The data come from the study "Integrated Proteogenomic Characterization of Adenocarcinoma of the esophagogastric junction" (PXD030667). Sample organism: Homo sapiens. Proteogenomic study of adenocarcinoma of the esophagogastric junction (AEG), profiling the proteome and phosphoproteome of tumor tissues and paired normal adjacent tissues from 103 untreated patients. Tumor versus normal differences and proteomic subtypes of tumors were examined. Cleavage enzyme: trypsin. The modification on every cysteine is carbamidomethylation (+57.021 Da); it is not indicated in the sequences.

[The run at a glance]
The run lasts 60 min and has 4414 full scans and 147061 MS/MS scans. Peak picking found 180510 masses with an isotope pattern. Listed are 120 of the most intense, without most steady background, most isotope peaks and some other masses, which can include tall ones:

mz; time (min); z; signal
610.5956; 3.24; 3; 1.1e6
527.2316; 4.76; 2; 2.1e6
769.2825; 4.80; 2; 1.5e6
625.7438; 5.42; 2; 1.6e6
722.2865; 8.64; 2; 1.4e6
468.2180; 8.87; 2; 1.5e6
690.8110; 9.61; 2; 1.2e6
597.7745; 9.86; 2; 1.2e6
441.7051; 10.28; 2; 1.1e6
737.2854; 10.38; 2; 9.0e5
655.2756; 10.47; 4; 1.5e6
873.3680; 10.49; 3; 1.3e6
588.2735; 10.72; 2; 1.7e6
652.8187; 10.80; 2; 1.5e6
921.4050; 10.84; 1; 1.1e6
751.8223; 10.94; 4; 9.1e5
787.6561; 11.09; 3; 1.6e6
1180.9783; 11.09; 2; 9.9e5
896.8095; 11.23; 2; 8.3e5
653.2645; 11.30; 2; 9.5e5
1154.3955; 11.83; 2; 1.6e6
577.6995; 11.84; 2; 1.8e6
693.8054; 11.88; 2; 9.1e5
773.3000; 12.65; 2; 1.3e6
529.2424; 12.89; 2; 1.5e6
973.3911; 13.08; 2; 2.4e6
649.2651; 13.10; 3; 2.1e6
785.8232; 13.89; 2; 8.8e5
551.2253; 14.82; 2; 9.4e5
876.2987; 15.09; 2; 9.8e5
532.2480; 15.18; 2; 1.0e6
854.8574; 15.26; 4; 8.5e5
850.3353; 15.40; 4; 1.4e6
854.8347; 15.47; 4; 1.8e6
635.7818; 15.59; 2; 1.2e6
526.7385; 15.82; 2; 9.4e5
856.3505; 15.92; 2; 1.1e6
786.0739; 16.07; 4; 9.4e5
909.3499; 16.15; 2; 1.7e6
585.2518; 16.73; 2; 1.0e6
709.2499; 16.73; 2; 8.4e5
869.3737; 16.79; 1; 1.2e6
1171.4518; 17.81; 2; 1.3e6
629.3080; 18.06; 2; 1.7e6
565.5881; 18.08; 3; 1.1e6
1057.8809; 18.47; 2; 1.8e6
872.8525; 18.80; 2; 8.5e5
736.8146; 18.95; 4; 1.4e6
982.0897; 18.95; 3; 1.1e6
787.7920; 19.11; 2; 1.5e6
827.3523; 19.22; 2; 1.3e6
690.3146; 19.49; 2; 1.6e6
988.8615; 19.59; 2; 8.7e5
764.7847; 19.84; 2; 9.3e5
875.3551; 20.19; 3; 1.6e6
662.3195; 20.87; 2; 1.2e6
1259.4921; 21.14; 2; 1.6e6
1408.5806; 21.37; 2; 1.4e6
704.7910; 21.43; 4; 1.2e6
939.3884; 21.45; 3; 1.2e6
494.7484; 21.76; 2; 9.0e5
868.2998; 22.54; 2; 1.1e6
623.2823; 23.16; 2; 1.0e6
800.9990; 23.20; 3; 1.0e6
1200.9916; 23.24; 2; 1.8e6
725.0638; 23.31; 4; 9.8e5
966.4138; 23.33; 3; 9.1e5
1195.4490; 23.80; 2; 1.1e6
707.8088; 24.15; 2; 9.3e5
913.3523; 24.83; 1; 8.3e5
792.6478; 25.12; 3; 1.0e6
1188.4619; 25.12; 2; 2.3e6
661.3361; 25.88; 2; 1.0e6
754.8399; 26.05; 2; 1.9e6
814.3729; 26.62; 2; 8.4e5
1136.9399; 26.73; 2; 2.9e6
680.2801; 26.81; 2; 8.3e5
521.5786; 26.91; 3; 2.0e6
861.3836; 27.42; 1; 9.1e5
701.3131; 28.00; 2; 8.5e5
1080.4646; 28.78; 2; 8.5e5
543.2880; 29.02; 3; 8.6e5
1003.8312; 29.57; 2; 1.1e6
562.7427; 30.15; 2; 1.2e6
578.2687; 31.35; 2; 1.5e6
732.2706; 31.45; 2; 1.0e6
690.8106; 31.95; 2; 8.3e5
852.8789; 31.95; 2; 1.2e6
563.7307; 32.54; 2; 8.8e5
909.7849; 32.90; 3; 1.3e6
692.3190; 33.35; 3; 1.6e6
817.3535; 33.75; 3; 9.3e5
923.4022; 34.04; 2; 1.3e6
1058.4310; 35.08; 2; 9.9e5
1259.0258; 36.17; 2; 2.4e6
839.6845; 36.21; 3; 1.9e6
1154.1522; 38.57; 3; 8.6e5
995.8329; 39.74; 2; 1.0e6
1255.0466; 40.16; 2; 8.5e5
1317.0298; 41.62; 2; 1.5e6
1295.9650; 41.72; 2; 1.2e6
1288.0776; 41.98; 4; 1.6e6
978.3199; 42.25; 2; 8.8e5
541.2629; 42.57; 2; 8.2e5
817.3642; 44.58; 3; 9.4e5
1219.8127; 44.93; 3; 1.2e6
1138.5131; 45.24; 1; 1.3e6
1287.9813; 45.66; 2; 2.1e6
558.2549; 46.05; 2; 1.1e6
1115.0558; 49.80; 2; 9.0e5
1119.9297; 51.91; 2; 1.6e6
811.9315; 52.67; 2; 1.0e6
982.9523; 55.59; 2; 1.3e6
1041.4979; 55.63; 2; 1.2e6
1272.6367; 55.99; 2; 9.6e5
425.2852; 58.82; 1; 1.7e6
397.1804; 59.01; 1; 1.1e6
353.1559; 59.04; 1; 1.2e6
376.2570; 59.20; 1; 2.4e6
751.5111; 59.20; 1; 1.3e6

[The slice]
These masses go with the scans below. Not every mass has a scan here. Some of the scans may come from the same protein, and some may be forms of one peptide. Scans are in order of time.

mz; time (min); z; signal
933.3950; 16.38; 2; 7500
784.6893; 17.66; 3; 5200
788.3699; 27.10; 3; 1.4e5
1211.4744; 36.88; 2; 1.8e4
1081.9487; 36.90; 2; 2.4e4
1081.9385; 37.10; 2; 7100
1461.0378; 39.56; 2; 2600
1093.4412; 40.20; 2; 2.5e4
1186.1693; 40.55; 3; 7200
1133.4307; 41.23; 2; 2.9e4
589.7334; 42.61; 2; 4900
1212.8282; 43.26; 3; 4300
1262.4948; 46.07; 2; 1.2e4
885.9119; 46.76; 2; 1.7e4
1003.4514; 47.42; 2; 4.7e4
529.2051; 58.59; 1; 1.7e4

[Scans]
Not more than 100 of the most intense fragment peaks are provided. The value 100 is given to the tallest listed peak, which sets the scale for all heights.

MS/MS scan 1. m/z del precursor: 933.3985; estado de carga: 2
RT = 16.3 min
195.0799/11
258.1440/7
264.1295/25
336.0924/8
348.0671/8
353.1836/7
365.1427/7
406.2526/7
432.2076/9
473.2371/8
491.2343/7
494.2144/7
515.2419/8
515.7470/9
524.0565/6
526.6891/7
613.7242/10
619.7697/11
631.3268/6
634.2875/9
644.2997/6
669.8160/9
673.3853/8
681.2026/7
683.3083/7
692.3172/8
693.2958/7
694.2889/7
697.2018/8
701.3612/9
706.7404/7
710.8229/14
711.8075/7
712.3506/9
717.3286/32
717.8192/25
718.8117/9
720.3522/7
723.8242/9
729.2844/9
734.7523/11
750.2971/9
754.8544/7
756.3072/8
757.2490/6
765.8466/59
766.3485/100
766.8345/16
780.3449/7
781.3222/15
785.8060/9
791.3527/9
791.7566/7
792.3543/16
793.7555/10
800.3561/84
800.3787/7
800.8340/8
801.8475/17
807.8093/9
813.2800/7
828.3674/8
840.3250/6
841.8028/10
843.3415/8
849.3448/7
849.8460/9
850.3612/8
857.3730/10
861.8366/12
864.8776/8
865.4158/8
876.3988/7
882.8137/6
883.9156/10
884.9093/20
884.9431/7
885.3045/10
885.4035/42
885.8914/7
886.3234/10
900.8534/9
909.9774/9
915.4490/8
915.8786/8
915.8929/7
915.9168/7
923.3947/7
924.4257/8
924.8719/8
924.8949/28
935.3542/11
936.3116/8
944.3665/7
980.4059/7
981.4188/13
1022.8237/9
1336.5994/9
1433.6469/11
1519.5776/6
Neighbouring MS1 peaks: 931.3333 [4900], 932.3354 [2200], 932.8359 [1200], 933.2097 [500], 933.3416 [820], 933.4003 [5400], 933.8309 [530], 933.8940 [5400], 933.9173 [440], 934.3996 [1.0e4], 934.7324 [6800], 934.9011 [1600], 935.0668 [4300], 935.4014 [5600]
Explained peaks:
766.3485: y15 2+ iso1
800.3561: y16-H3PO4 2+
765.8466: y15 2+
717.3286: y14 2+
924.8949: prec-NH3 2+
781.3222: b8-H2O
1433.6469: y14
849.8460: y16 2+ iso1
1336.5994: y13
701.3612: b8-H3PO4
473.2371: y4-H2O
692.3172: y6
336.0924: b3
849.3448: y16 2+
491.2343: y4
258.1440: y2-H2O
980.4059: y9
Candidates: {"APS[Phospho]PPPTASNSSNSQSEK": "90%"}

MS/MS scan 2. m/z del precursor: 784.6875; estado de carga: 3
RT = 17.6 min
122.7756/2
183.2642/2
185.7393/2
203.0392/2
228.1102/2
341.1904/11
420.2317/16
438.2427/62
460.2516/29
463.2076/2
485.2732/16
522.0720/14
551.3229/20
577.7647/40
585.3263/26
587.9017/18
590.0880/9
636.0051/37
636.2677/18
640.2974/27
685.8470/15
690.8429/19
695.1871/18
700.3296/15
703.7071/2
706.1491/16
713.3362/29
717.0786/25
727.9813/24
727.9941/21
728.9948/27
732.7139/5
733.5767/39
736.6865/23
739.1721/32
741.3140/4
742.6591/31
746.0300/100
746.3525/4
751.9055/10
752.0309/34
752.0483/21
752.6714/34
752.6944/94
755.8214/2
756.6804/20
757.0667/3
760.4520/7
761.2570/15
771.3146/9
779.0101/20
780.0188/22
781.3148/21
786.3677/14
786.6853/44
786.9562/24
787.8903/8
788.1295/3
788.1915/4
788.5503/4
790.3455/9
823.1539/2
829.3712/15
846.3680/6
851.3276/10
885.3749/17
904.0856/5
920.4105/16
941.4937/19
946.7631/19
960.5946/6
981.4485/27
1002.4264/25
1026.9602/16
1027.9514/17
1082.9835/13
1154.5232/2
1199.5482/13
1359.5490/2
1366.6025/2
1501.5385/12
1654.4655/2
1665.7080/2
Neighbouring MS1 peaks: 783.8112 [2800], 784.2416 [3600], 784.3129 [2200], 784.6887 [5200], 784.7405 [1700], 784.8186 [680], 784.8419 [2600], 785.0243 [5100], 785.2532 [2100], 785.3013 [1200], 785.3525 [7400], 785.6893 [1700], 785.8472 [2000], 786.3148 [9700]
Explained peaks:
438.2427: y4
752.0309: prec-H3PO4 3+
640.2974: b12-NH3 2+
727.9813: y19 3+
551.3229: y5
779.0101: prec-NH3 3+
420.2317: y4-H2O
1026.9602: y18 2+
920.4105: y16 2+
1199.5482: b11
1082.9835: y19-NH3 2+
341.1904: y3
Candidates: {"VAENVADKNEEPS[Phospho]SNHIPHGK": "45%", "VAENVADKNEEPSS[Phospho]NHIPHGK": "40%"}
The fragments leave the site open.

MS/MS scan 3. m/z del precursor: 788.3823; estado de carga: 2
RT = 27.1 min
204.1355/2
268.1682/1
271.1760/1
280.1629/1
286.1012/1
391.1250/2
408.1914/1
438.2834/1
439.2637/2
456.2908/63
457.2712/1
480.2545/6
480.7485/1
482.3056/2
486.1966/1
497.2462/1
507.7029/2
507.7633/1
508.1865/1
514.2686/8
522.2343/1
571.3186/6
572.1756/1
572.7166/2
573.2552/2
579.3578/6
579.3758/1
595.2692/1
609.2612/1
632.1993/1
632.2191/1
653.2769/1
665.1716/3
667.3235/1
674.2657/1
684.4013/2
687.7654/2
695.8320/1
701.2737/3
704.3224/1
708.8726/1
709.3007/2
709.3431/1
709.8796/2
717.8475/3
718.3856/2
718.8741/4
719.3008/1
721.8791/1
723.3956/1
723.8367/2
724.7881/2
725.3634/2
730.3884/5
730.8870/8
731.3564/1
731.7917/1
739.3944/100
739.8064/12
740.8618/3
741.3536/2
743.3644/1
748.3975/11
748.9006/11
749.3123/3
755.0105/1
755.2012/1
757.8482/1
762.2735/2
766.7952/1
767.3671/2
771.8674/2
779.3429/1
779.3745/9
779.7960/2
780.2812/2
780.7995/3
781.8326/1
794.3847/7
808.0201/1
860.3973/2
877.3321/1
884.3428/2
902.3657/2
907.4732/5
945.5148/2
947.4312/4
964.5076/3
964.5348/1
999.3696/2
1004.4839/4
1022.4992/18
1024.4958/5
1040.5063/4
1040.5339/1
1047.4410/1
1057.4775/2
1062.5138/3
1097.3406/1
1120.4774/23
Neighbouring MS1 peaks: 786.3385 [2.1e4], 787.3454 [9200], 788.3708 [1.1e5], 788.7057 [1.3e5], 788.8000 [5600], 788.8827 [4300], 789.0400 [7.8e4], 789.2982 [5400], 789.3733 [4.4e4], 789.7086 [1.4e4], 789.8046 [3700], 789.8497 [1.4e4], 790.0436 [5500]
Explained peaks:
739.3944: prec-H3PO4 2+
456.2908: y4
1120.4774: b10
1022.4992: b10-H3PO4
779.3745: prec-H2O 2+
514.2686: b5
794.3847: b8-H3PO4
571.3186: y5
907.4732: b9-H3PO4
947.4312: y8-H2O
964.5076: y9-H3PO4
1062.5138: y9
684.4013: y6
725.3634: b7
439.2637: y4-NH3
609.2612: b11 2+
497.2462: b5-NH3
438.2834: y4-H2O
271.1760: y2-NH3
Candidates: {"AATNRPNS[Phospho]IDPALR": "90%"}

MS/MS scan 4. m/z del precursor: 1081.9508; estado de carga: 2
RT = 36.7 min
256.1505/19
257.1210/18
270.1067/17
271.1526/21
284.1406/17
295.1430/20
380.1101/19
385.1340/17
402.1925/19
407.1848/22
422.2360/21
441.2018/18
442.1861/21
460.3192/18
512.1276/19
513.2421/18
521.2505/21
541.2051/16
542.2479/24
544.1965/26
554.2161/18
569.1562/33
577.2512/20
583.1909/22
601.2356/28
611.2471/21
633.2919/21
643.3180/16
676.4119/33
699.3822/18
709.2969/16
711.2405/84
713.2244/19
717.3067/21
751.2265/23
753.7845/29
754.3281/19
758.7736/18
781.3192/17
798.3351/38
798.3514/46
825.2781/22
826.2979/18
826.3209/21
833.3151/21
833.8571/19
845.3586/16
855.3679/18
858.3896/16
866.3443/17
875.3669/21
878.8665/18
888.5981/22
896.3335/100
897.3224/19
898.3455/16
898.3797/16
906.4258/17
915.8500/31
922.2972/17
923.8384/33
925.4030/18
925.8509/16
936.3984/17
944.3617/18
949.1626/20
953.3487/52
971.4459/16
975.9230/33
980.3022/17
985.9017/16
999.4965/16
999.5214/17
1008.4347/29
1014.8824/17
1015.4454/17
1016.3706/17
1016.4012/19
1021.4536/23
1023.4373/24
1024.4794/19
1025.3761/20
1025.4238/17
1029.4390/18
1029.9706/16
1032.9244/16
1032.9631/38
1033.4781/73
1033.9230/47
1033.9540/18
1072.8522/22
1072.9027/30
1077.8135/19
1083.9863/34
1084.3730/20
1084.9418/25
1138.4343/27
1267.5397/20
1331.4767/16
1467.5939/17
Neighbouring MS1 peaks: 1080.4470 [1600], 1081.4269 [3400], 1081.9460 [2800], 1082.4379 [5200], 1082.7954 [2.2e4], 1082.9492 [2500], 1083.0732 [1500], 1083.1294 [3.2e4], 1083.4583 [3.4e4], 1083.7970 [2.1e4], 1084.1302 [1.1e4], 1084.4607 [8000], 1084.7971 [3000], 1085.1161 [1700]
Explained peaks:
896.3335: b9
711.2405: b6
953.3487: b10
798.3514: b9-H3PO4
1032.9631: prec-H3PO4 2+
1008.4347: y12-H2O
751.2265: b7-NH3
407.1848: y4-H2O
825.2781: b8
583.1909: b5
1267.5397: y15
754.3281: y9
855.3679: b10-H3PO4
898.3797: y11
Candidates: {"FPS[Phospho]GNQGGAGPSQGSGGGTGGSVY": "75%"}

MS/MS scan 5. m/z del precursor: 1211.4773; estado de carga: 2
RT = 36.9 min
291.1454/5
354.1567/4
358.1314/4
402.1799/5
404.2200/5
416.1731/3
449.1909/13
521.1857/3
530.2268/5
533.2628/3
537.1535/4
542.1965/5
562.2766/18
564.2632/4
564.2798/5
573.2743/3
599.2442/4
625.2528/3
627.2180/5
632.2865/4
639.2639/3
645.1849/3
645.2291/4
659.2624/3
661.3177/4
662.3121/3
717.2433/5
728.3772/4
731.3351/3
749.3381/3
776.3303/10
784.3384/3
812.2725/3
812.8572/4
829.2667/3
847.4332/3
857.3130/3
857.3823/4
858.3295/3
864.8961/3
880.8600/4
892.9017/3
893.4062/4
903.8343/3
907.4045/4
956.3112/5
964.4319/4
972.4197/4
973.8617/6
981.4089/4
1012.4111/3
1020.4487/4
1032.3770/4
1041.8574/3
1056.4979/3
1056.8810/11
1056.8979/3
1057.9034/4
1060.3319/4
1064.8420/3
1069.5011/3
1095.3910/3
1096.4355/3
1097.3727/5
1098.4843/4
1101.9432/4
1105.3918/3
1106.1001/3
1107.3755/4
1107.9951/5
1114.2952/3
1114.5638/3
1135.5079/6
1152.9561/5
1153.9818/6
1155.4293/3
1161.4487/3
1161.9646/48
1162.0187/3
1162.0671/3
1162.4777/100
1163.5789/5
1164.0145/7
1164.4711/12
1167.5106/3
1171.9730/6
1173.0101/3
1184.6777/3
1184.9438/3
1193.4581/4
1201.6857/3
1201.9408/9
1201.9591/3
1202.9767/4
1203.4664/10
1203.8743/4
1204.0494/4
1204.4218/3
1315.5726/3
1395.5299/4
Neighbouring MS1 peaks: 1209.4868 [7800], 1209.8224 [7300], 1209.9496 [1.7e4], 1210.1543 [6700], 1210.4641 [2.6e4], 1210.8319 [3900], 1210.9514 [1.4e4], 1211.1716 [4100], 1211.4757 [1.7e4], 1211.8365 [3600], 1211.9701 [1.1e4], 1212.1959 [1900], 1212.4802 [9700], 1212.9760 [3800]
Explained peaks:
1162.4777: prec-H3PO4 2+
562.2766: y5
449.1909: y4
530.2268: b4
1202.9767: prec-NH3 2+
857.3130: b7-H3PO4
659.2624: b5
1012.4111: y9
Candidates: {"REDEEES[Phospho]LNEVGYDDIGGCR": "90%"}

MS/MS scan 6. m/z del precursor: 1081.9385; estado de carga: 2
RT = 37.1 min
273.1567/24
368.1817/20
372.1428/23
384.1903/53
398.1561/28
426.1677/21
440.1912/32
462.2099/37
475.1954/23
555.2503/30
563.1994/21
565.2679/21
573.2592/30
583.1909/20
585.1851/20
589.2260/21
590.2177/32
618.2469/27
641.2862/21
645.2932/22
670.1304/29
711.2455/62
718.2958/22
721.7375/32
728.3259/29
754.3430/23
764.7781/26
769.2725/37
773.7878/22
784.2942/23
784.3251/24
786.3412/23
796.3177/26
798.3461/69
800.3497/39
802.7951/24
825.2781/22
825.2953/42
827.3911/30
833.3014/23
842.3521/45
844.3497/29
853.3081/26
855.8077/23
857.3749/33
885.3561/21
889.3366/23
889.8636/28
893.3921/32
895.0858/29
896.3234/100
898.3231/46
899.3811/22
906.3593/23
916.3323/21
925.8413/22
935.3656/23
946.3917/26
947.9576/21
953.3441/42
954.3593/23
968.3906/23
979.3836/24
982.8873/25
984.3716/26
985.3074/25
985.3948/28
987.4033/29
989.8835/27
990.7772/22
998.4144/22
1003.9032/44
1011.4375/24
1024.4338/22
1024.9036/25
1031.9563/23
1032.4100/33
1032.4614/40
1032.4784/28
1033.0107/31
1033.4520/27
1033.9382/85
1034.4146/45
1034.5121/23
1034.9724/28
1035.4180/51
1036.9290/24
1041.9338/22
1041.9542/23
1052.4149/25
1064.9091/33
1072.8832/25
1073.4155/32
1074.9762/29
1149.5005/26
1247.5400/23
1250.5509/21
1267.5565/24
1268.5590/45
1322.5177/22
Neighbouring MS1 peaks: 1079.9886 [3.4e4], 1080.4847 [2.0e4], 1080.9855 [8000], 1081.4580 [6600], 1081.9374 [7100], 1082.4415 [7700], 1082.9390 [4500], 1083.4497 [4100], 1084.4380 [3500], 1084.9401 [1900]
Explained peaks:
896.3234: b9
798.3461: b9-H3PO4
711.2455: b6
825.2953: b8
953.3441: b10
1032.4100: b11-H2O
1073.4155: prec-NH3 2+
1267.5565: y15
754.3430: y9
1322.5177: b14
565.2679: y6-H2O
1250.5509: y15-NH3
368.1817: y3
583.1909: b5
Candidates: {"FPS[Phospho]GNQGGAGPSQGSGGGTGGSVY": "75%"}

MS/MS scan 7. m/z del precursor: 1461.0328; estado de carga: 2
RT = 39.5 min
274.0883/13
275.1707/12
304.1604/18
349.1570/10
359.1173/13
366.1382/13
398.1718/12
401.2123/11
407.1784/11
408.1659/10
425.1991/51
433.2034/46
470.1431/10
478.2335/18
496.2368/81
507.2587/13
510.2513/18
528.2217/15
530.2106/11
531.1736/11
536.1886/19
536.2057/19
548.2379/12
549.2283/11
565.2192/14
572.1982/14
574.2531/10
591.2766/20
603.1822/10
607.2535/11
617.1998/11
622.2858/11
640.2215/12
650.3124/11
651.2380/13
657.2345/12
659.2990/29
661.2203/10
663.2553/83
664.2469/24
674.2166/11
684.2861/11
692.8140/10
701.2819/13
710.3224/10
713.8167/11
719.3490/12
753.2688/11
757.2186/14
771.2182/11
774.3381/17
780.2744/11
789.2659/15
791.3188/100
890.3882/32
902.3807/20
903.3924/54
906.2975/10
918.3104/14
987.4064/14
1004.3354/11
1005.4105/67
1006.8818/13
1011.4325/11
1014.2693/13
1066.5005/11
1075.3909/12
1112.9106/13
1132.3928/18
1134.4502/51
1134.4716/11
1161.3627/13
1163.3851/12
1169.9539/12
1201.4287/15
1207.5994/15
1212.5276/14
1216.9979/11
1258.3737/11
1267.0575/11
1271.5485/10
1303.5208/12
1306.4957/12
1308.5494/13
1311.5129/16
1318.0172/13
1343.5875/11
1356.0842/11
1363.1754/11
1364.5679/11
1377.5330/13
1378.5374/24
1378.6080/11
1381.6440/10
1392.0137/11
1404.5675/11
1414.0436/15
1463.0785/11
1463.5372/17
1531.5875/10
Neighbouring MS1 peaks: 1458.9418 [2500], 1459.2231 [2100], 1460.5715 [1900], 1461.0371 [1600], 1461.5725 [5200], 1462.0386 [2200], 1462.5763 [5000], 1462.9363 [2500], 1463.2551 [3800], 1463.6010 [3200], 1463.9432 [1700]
Explained peaks:
791.3188: y6
663.2553: y5
496.2368: b5-NH3
1005.4105: y8
425.1991: b4-NH3
1134.4502: y9
433.2034: y3
890.3882: y7
304.1604: y2
987.4064: y8-H2O
359.1173: int. QDD
1377.5330: y12
548.2379: y4
1531.5875: y14-H2O
Candidates: {"QAELAY[Phospho]NEEEDGDGGEEDVQDDEER": "90%"}

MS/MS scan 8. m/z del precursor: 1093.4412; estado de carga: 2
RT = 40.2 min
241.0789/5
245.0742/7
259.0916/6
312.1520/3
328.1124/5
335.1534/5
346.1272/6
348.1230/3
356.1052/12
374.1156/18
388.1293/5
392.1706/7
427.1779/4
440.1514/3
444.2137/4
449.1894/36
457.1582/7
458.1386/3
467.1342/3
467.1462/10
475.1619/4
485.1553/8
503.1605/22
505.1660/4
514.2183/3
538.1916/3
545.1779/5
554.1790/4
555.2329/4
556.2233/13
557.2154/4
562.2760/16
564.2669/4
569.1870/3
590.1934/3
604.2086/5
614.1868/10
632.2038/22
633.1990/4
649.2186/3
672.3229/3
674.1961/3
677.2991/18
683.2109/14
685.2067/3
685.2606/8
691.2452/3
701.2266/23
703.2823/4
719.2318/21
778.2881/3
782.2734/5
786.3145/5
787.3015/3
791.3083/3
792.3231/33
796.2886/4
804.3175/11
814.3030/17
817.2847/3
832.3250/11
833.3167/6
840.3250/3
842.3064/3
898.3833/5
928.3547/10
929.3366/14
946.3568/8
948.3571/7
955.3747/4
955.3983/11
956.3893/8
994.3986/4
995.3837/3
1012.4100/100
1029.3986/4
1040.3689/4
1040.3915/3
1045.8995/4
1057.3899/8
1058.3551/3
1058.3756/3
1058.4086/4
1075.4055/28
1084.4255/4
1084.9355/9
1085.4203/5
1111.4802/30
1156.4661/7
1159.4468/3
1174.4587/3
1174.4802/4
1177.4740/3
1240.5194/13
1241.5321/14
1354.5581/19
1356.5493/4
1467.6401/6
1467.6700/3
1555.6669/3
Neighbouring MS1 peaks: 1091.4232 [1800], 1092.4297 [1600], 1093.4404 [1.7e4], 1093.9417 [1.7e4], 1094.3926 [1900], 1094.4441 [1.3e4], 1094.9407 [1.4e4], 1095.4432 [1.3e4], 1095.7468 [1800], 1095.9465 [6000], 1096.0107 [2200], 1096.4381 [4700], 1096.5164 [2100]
Relative to scan 5, the neutral mass is about 236.07 Da lighter. The peaks in common include that scan's y4, y5 and y9.
Explained peaks:
1012.4100: y9
449.1894: y4
792.3231: y7
1111.4802: y10
1075.4055: b9
701.2266: b6-H2O
503.1605: b4
632.2038: b5
719.2318: b6
1354.5581: y12
374.1156: b3
677.2991: y6
814.3030: b7-H2O
562.2760: y5
1241.5321: y11 iso1
929.3366: b8-NH3
1240.5194: y11
356.1052: b3-H2O
804.3175: a7
832.3250: b7
955.3983: y8
614.1868: b5-H2O
928.3547: b8-H2O
1084.9355: prec-NH3 2+
485.1553: b4-H2O
1057.3899: b9-H2O
946.3568: b8
392.1706: y3
245.0742: b2
1156.4661: b10-H2O
259.0916: int. EE
1467.6401: y13
346.1272: a3
241.0789: int. EE-H2O
335.1534: y2
604.2086: a5
898.3833: y16-NH3 2+
1174.4802: b10
994.3986: y9-H2O
1084.4255: prec-H2O 2+
475.1619: a4
1058.3756: b9-NH3
995.3837: y9-NH3
Candidates: {"EDEEESLNEVGYDDIGGCR": "99%"}

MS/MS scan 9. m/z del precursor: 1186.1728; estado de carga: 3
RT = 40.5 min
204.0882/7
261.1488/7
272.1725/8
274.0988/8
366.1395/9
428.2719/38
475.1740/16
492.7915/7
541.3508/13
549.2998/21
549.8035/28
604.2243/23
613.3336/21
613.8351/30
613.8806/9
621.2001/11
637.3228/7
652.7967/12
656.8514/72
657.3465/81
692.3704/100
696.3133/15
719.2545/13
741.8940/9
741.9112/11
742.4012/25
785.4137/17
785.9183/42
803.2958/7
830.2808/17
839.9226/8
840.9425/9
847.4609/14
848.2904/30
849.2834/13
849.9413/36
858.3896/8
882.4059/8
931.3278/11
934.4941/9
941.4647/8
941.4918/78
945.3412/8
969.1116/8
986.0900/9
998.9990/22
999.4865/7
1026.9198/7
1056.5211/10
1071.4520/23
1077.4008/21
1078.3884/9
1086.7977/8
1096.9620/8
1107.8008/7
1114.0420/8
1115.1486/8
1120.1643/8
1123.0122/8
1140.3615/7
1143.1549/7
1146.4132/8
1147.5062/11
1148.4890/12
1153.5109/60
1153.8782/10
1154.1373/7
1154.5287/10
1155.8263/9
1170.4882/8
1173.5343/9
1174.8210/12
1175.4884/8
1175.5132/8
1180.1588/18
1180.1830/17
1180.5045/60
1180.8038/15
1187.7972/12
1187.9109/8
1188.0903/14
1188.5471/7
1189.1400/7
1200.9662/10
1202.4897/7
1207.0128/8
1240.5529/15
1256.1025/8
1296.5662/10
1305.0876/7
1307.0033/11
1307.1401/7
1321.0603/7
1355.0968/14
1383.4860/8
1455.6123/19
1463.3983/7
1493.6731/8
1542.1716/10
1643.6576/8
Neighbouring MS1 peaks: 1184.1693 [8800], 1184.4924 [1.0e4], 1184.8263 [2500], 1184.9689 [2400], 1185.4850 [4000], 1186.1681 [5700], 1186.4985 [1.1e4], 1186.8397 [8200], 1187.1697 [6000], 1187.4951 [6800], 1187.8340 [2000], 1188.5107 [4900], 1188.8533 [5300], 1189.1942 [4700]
Explained peaks:
692.3704: y12 2+
941.4918: y17 2+
656.8514: y11 2+
1153.5109: prec-H3PO4 3+
1180.5045: prec-NH3 3+
428.2719: y3
848.2904: b8
613.8351: y10 2+ iso1
549.8035: y9 2+ iso1
604.2243: b6
998.9990: y18 2+
613.3336: y10 2+
549.2998: y9 2+
1077.4008: b10
1180.1588: prec-H2O 3+
785.4137: y14 2+
830.2808: b8-H2O
475.1740: b5
1240.5529: y22 2+
1355.0968: y24 2+
719.2545: b7
541.3508: y4
741.9112: y13 2+
931.3278: b9-H2O
1056.5211: y19 2+
840.9425: y15-NH3 2+
272.1725: y2
1146.4132: b11-H2O
1188.5471: y21-NH3 2+
Candidates: {"DSSGQEDETQSS[Phospho]NDDPSQSVASQDAQEIIRPR": "55%", "DSSGQEDETQS[Phospho]SNDDPSQSVASQDAQEIIRPR": "40%"}
The fragments leave the site open.

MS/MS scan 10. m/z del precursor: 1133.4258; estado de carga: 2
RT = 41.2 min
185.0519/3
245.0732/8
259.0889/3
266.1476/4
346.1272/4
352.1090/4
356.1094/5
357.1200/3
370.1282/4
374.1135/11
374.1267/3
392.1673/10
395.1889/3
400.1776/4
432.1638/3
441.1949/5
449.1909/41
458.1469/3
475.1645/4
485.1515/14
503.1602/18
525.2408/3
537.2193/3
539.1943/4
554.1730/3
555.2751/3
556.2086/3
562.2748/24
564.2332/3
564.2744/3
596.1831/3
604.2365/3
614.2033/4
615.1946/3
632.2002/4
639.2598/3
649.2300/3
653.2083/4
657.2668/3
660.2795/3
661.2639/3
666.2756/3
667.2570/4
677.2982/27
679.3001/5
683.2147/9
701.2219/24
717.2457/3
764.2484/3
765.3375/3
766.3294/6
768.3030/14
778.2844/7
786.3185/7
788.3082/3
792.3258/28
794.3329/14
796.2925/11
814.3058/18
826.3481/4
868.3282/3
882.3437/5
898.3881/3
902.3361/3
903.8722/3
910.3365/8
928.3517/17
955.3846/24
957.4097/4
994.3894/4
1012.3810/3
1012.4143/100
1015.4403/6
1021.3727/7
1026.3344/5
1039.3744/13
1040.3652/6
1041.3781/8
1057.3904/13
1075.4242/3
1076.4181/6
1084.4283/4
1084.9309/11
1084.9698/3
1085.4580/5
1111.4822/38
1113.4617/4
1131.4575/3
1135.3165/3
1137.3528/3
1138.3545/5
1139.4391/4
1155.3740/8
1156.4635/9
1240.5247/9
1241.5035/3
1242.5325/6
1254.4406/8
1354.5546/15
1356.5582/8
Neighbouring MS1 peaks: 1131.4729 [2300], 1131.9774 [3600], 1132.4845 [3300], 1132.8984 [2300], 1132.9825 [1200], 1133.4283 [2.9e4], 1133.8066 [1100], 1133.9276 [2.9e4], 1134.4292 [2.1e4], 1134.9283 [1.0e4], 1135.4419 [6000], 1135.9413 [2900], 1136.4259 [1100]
Relative to scan 8, the neutral mass is about 79.97 Da heavier. The peaks in common include scan 8's y5, y6, y7, y8, y9, y10, y11 and y12. Moved by the same mass: that scan's b8 to 1026.3344, b9 to 1155.3740, b10 to 1254.4406.
Explained peaks:
1012.4143: y9
449.1909: y4
1111.4822: y10
792.3258: y7
677.2982: y6
701.2219: b6-H3PO4
562.2748: y5
955.3846: y8
814.3058: b7-H3PO4
503.1602: b4
928.3517: b8-H3PO4
1354.5546: y12
485.1515: b4-H2O
1057.3904: b9-H3PO4
374.1135: b3
392.1673: y3
1240.5247: y11
1156.4635: b10-H3PO4
245.0732: b2
1254.4406: b10
1155.3740: b9
882.3437: y15 2+
1138.3545: b9-NH3
356.1094: b3-H2O
1026.3344: b8
994.3894: y9-H2O
475.1645: a4
1084.4283: prec-H3PO4 2+
614.2033: b5-H2O
400.1776: int. NEVG
632.2002: b5
346.1272: a3
259.0889: int. EE
1137.3528: b9-H2O
660.2795: y6-NH3
432.1638: y4-NH3
Candidates: {"EDEEES[Phospho]LNEVGYDDIGGCR": "99%"}

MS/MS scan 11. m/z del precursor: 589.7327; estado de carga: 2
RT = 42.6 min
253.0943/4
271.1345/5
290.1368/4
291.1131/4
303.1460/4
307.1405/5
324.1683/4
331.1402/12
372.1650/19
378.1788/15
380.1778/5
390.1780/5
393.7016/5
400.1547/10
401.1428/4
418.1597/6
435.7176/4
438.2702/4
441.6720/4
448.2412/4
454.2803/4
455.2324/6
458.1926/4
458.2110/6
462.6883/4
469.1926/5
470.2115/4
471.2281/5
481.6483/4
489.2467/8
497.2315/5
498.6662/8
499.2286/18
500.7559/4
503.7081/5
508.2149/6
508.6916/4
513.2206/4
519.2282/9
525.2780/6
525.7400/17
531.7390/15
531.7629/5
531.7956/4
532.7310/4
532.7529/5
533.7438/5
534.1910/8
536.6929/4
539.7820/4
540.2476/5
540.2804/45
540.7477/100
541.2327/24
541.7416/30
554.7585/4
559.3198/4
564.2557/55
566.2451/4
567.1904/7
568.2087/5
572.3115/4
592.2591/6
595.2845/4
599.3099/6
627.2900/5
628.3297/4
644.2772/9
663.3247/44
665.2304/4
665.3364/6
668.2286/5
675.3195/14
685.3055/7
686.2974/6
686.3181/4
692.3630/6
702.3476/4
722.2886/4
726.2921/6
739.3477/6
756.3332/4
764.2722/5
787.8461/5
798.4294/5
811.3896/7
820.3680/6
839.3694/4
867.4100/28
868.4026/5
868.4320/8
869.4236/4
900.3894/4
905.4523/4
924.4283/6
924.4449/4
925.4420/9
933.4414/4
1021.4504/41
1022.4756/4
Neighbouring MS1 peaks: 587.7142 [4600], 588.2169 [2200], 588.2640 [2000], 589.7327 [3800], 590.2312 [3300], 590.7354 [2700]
Explained peaks:
540.7477: prec-H3PO4 2+
564.2557: y4
663.3247: y5
867.4100: y7
378.1788: y3
307.1405: y2
497.2315: y9-H3PO4 2+
924.4449: y8
Candidates: {"SS[Phospho]GGFVWACK": "70%", "S[Phospho]SGGFVWACK": "25%"}
The fragments leave the site open.

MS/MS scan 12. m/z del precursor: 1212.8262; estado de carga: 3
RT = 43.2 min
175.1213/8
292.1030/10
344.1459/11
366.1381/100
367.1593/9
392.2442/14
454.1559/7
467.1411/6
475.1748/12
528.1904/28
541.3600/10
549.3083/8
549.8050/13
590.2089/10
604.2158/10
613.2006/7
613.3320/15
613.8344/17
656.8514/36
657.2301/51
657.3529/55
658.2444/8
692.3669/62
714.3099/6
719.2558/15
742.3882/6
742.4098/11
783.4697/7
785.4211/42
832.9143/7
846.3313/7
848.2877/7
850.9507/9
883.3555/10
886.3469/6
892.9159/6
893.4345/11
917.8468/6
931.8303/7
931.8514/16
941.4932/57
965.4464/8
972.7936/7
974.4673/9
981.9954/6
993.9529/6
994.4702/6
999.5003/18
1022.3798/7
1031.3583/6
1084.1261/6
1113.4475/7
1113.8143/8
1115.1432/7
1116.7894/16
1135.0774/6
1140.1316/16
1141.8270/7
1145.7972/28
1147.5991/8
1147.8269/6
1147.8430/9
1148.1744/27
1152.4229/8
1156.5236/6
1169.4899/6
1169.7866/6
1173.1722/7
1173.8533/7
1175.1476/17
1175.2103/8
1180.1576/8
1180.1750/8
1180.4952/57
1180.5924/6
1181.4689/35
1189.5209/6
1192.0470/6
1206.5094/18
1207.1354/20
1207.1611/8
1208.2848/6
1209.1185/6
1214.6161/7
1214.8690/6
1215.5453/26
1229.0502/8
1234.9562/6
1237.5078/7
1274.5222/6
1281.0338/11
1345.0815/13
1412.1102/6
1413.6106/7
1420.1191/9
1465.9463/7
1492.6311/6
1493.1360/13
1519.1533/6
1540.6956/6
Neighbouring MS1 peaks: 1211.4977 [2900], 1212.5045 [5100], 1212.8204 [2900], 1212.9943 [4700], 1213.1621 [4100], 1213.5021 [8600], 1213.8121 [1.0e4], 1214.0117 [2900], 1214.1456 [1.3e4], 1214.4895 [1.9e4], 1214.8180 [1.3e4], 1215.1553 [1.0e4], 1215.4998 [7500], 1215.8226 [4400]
Explained peaks:
692.3669: y12 2+
941.4932: y17 2+
657.3529: y11 2+ iso1
785.4211: y14 2+
656.8514: y11 2+
613.8344: y10 2+ iso1
719.2558: b7
613.3320: y10 2+
392.2442: y6 2+
475.1748: b5
604.2158: b6
541.3600: y4
1207.1611: prec-NH3 3+
1180.1576: prec-H3PO4 3+
549.3083: y9 2+
175.1213: y1
848.2877: b8
783.4697: y6
Candidates: {"DSSGQEDETQS[Phospho]S[Phospho]NDDPSQSVASQDAQEIIRPR": "40%", "DSSGQEDET[Phospho]QS[Phospho]SNDDPSQSVASQDAQEIIRPR": "25%", "DSSGQEDET[Phospho]QSS[Phospho]NDDPSQSVASQDAQEIIRPR": "20%"}
The fragments leave the site open.

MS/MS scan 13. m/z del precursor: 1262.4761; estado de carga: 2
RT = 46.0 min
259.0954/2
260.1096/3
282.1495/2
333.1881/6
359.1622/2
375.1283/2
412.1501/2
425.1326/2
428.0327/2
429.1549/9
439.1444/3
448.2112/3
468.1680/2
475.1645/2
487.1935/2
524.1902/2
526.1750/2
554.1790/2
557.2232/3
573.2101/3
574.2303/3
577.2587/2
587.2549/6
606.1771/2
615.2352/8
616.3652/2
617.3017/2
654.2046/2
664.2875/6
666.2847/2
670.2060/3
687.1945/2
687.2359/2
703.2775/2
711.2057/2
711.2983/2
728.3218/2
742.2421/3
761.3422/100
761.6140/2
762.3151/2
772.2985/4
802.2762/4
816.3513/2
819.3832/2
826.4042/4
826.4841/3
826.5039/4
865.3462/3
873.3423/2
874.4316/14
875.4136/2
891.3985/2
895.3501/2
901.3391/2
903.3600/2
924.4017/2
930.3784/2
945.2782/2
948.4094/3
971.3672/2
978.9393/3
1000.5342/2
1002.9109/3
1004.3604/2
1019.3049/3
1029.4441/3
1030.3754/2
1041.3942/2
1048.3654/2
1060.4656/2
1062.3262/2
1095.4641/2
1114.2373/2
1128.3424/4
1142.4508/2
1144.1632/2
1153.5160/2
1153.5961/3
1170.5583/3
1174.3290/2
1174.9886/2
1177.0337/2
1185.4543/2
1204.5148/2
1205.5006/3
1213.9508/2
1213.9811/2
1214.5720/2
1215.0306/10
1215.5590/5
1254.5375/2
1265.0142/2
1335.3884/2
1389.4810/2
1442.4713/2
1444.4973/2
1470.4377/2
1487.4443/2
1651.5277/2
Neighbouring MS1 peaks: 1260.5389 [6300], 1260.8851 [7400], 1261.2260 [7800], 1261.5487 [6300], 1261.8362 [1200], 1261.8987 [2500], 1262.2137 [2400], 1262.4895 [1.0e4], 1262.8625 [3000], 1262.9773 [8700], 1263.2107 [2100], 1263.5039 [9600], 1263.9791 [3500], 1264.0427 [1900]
Explained peaks:
761.3422: y6
874.4316: y7
429.1549: int. PSED
615.2352: int. PSEDW
664.2875: y5
333.1881: y2
1128.3424: b9
772.2985: b7-H3PO4
574.2303: b5
448.2112: y3
901.3391: b8-H3PO4
577.2587: y4
703.2775: b6
1030.3754: b9-H3PO4
1487.4443: b12
1389.4810: b12-H3PO4
Candidates: {"SEVEEES[Phospho]EEDEDYIPSEDWK": "95%"}

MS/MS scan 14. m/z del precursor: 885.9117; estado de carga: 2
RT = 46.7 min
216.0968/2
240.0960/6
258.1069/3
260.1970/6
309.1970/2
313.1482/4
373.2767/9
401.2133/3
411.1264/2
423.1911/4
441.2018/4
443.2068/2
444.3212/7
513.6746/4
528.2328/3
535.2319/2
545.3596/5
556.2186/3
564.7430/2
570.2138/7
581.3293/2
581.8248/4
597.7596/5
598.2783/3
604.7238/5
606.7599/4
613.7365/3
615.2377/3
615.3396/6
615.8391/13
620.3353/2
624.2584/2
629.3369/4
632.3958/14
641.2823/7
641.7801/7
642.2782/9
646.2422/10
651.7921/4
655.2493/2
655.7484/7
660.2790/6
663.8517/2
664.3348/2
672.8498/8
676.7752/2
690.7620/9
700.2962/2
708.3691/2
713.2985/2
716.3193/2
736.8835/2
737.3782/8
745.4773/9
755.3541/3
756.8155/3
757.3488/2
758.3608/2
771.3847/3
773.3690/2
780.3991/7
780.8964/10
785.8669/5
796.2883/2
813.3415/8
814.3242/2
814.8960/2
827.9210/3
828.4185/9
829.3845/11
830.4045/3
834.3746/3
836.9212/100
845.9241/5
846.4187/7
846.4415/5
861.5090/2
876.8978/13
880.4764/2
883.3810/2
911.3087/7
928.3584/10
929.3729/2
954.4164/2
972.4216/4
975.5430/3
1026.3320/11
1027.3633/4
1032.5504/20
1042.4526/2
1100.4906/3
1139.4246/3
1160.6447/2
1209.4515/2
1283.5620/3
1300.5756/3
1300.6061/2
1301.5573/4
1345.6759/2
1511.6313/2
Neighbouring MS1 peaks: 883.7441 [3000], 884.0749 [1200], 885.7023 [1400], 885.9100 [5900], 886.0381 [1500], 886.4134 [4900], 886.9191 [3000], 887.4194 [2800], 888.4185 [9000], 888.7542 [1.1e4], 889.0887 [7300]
Explained peaks:
836.9212: prec-H3PO4 2+
1032.5504: y10
632.3958: y6
876.8978: prec-H2O 2+
829.3845: y16 2+
1026.3320: b10
928.3584: b10-H3PO4
780.8964: y16-H3PO4 2+ iso1
373.2767: y3
745.4773: y7
690.7620: b14-H2O 2+
813.3415: b9-H3PO4
672.8498: y13-H3PO4 2+
570.2138: b11 2+
911.3087: b9
444.3212: y4
780.3991: y16-H3PO4 2+
655.7484: b13-NH3 2+
641.2823: b7-H3PO4
260.1970: y2
615.3396: y12-H3PO4 2+
240.0960: b3-H2O
785.8669: y15 2+
545.3596: y5
604.7238: b12-H2O 2+
513.6746: b10 2+
975.5430: y9
258.1069: b3
613.7365: b12 2+
1139.4246: b11
1300.5756: b14-H3PO4
708.3691: y14-H3PO4 2+
664.3348: y12 2+
1511.6313: b15
564.7430: b12-H3PO4 2+
216.0968: int. SGA
796.2883: b8
736.8835: y15-H3PO4 2+
1209.4515: b12-NH3
411.1264: int. DS[Phospho]K
1160.6447: y11
655.2493: b13-H2O 2+
757.3488: y14 2+
Candidates: {"[Acetyl]-ASGADS[Phospho]KGDDLSTAILK": "99%"}

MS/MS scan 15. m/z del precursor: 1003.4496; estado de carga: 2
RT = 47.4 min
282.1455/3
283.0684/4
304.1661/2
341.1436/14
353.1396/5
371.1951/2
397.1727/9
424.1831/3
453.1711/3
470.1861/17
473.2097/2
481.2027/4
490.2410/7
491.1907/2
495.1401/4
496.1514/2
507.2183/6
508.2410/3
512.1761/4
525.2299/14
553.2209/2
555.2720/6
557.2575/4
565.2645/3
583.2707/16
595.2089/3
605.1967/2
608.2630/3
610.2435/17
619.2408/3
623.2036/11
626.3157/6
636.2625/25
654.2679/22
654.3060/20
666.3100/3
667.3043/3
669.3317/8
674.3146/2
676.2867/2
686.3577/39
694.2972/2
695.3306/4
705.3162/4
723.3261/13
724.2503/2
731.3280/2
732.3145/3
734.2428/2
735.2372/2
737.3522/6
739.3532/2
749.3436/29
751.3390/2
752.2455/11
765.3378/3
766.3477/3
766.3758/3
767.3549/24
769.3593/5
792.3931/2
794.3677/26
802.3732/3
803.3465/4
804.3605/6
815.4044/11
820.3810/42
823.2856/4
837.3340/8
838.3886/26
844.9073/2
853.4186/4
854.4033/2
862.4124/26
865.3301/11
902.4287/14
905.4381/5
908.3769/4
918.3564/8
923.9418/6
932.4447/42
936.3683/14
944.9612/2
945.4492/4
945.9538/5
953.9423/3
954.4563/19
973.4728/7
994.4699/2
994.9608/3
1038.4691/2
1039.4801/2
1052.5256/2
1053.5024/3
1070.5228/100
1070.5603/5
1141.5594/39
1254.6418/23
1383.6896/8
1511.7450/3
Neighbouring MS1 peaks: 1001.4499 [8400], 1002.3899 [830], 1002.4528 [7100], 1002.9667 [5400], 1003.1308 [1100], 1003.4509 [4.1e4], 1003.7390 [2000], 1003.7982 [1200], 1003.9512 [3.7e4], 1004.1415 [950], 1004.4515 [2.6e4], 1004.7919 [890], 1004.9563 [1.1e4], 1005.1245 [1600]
Explained peaks:
1070.5228: y9
1141.5594: y10
686.3577: y5
862.4124: y15 2+
838.3886: b8-H3PO4
767.3549: b7-H3PO4
1254.6418: y11
654.2679: b6-H3PO4
654.3060: int. PDQELA
954.4563: prec-H3PO4 2+
470.1861: int. PDQE
583.2707: int. PDQEL
936.3683: b8
341.1436: int. PDQ
525.2299: b5-H3PO4
902.4287: y7
623.2036: b5
865.3301: b7
752.2455: b6
815.4044: y6
397.1727: b4-H3PO4
1383.6896: y12
669.3317: y5-NH3
837.3340: a7
918.3564: b8-H2O
973.4728: y8
490.2410: y3
495.1401: b4
853.4186: y15-H2O 2+
283.0684: b2
908.3769: a8
1511.7450: y13
595.2089: a5
1053.5024: y9-NH3
282.1455: b3-H3PO4
734.2428: b6-H2O
1052.5256: y9-H2O
605.1967: b5-H2O
304.1661: y2
724.2503: a6
473.2097: y3-NH3
Candidates: {"TT[Phospho]PDQELAPASEPVWER": "90%", "T[Phospho]TPDQELAPASEPVWER": "5%"}
The fragments leave the site open.

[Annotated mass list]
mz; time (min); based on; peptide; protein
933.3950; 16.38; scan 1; APS[Phospho]PPPTASNSSNSQSEK; MIER1
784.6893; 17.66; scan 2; VAENVADKNEEPS[Phospho]SNHIPHGK (site uncertain); GOLM2
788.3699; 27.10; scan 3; AATNRPNS[Phospho]IDPALR; VCP
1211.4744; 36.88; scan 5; REDEEES[Phospho]LNEVGYDDIGGCR; VCP
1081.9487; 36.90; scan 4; FPS[Phospho]GNQGGAGPSQGSGGGTGGSVY (uncertain); VCP, if the peptide is right
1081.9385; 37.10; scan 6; FPS[Phospho]GNQGGAGPSQGSGGGTGGSVY (uncertain); VCP, if the peptide is right
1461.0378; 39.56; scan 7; QAELAY[Phospho]NEEEDGDGGEEDVQDDEER; GOLM2
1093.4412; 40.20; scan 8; EDEEESLNEVGYDDIGGCR; VCP
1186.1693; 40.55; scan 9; DSSGQEDETQSS[Phospho]NDDPSQSVASQDAQEIIRPR (site uncertain); MIER1
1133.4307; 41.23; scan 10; EDEEES[Phospho]LNEVGYDDIGGCR; VCP
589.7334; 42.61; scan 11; SS[Phospho]GGFVWACK (site uncertain); IDH2
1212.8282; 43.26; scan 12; DSSGQEDETQS[Phospho]S[Phospho]NDDPSQSVASQDAQEIIRPR (site uncertain); MIER1
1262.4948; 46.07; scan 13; SEVEEES[Phospho]EEDEDYIPSEDWK; MIER1
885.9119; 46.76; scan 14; [Acetyl]-ASGADS[Phospho]KGDDLSTAILK; VCP
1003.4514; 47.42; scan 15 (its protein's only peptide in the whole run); TT[Phospho]PDQELAPASEPVWER (site uncertain); WASHC2A (rests on one peptide)
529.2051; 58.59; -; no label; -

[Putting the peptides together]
- Scans 1, 9, 12 and 13: 3 peptides of Mesoderm induction early response protein 1 (MIER1, Q8N108). These scans cover residues 120-151, 160-179 and 375-392 of its 512 residues.
- Scans 2 and 7: 2 peptides of Protein GOLM2 (GOLM2, Q6P4E1). These scans cover residues 220-240 and 394-418 of its 436 residues.
- Scans 3, 5, 8, 10 and 14: 4 peptides of Transitional endoplasmic reticulum ATPase (VCP, P55072). These scans cover residues 2-18, 191-210 and 345-358 of its 806 residues. Scans 4 and 6 may belong here too.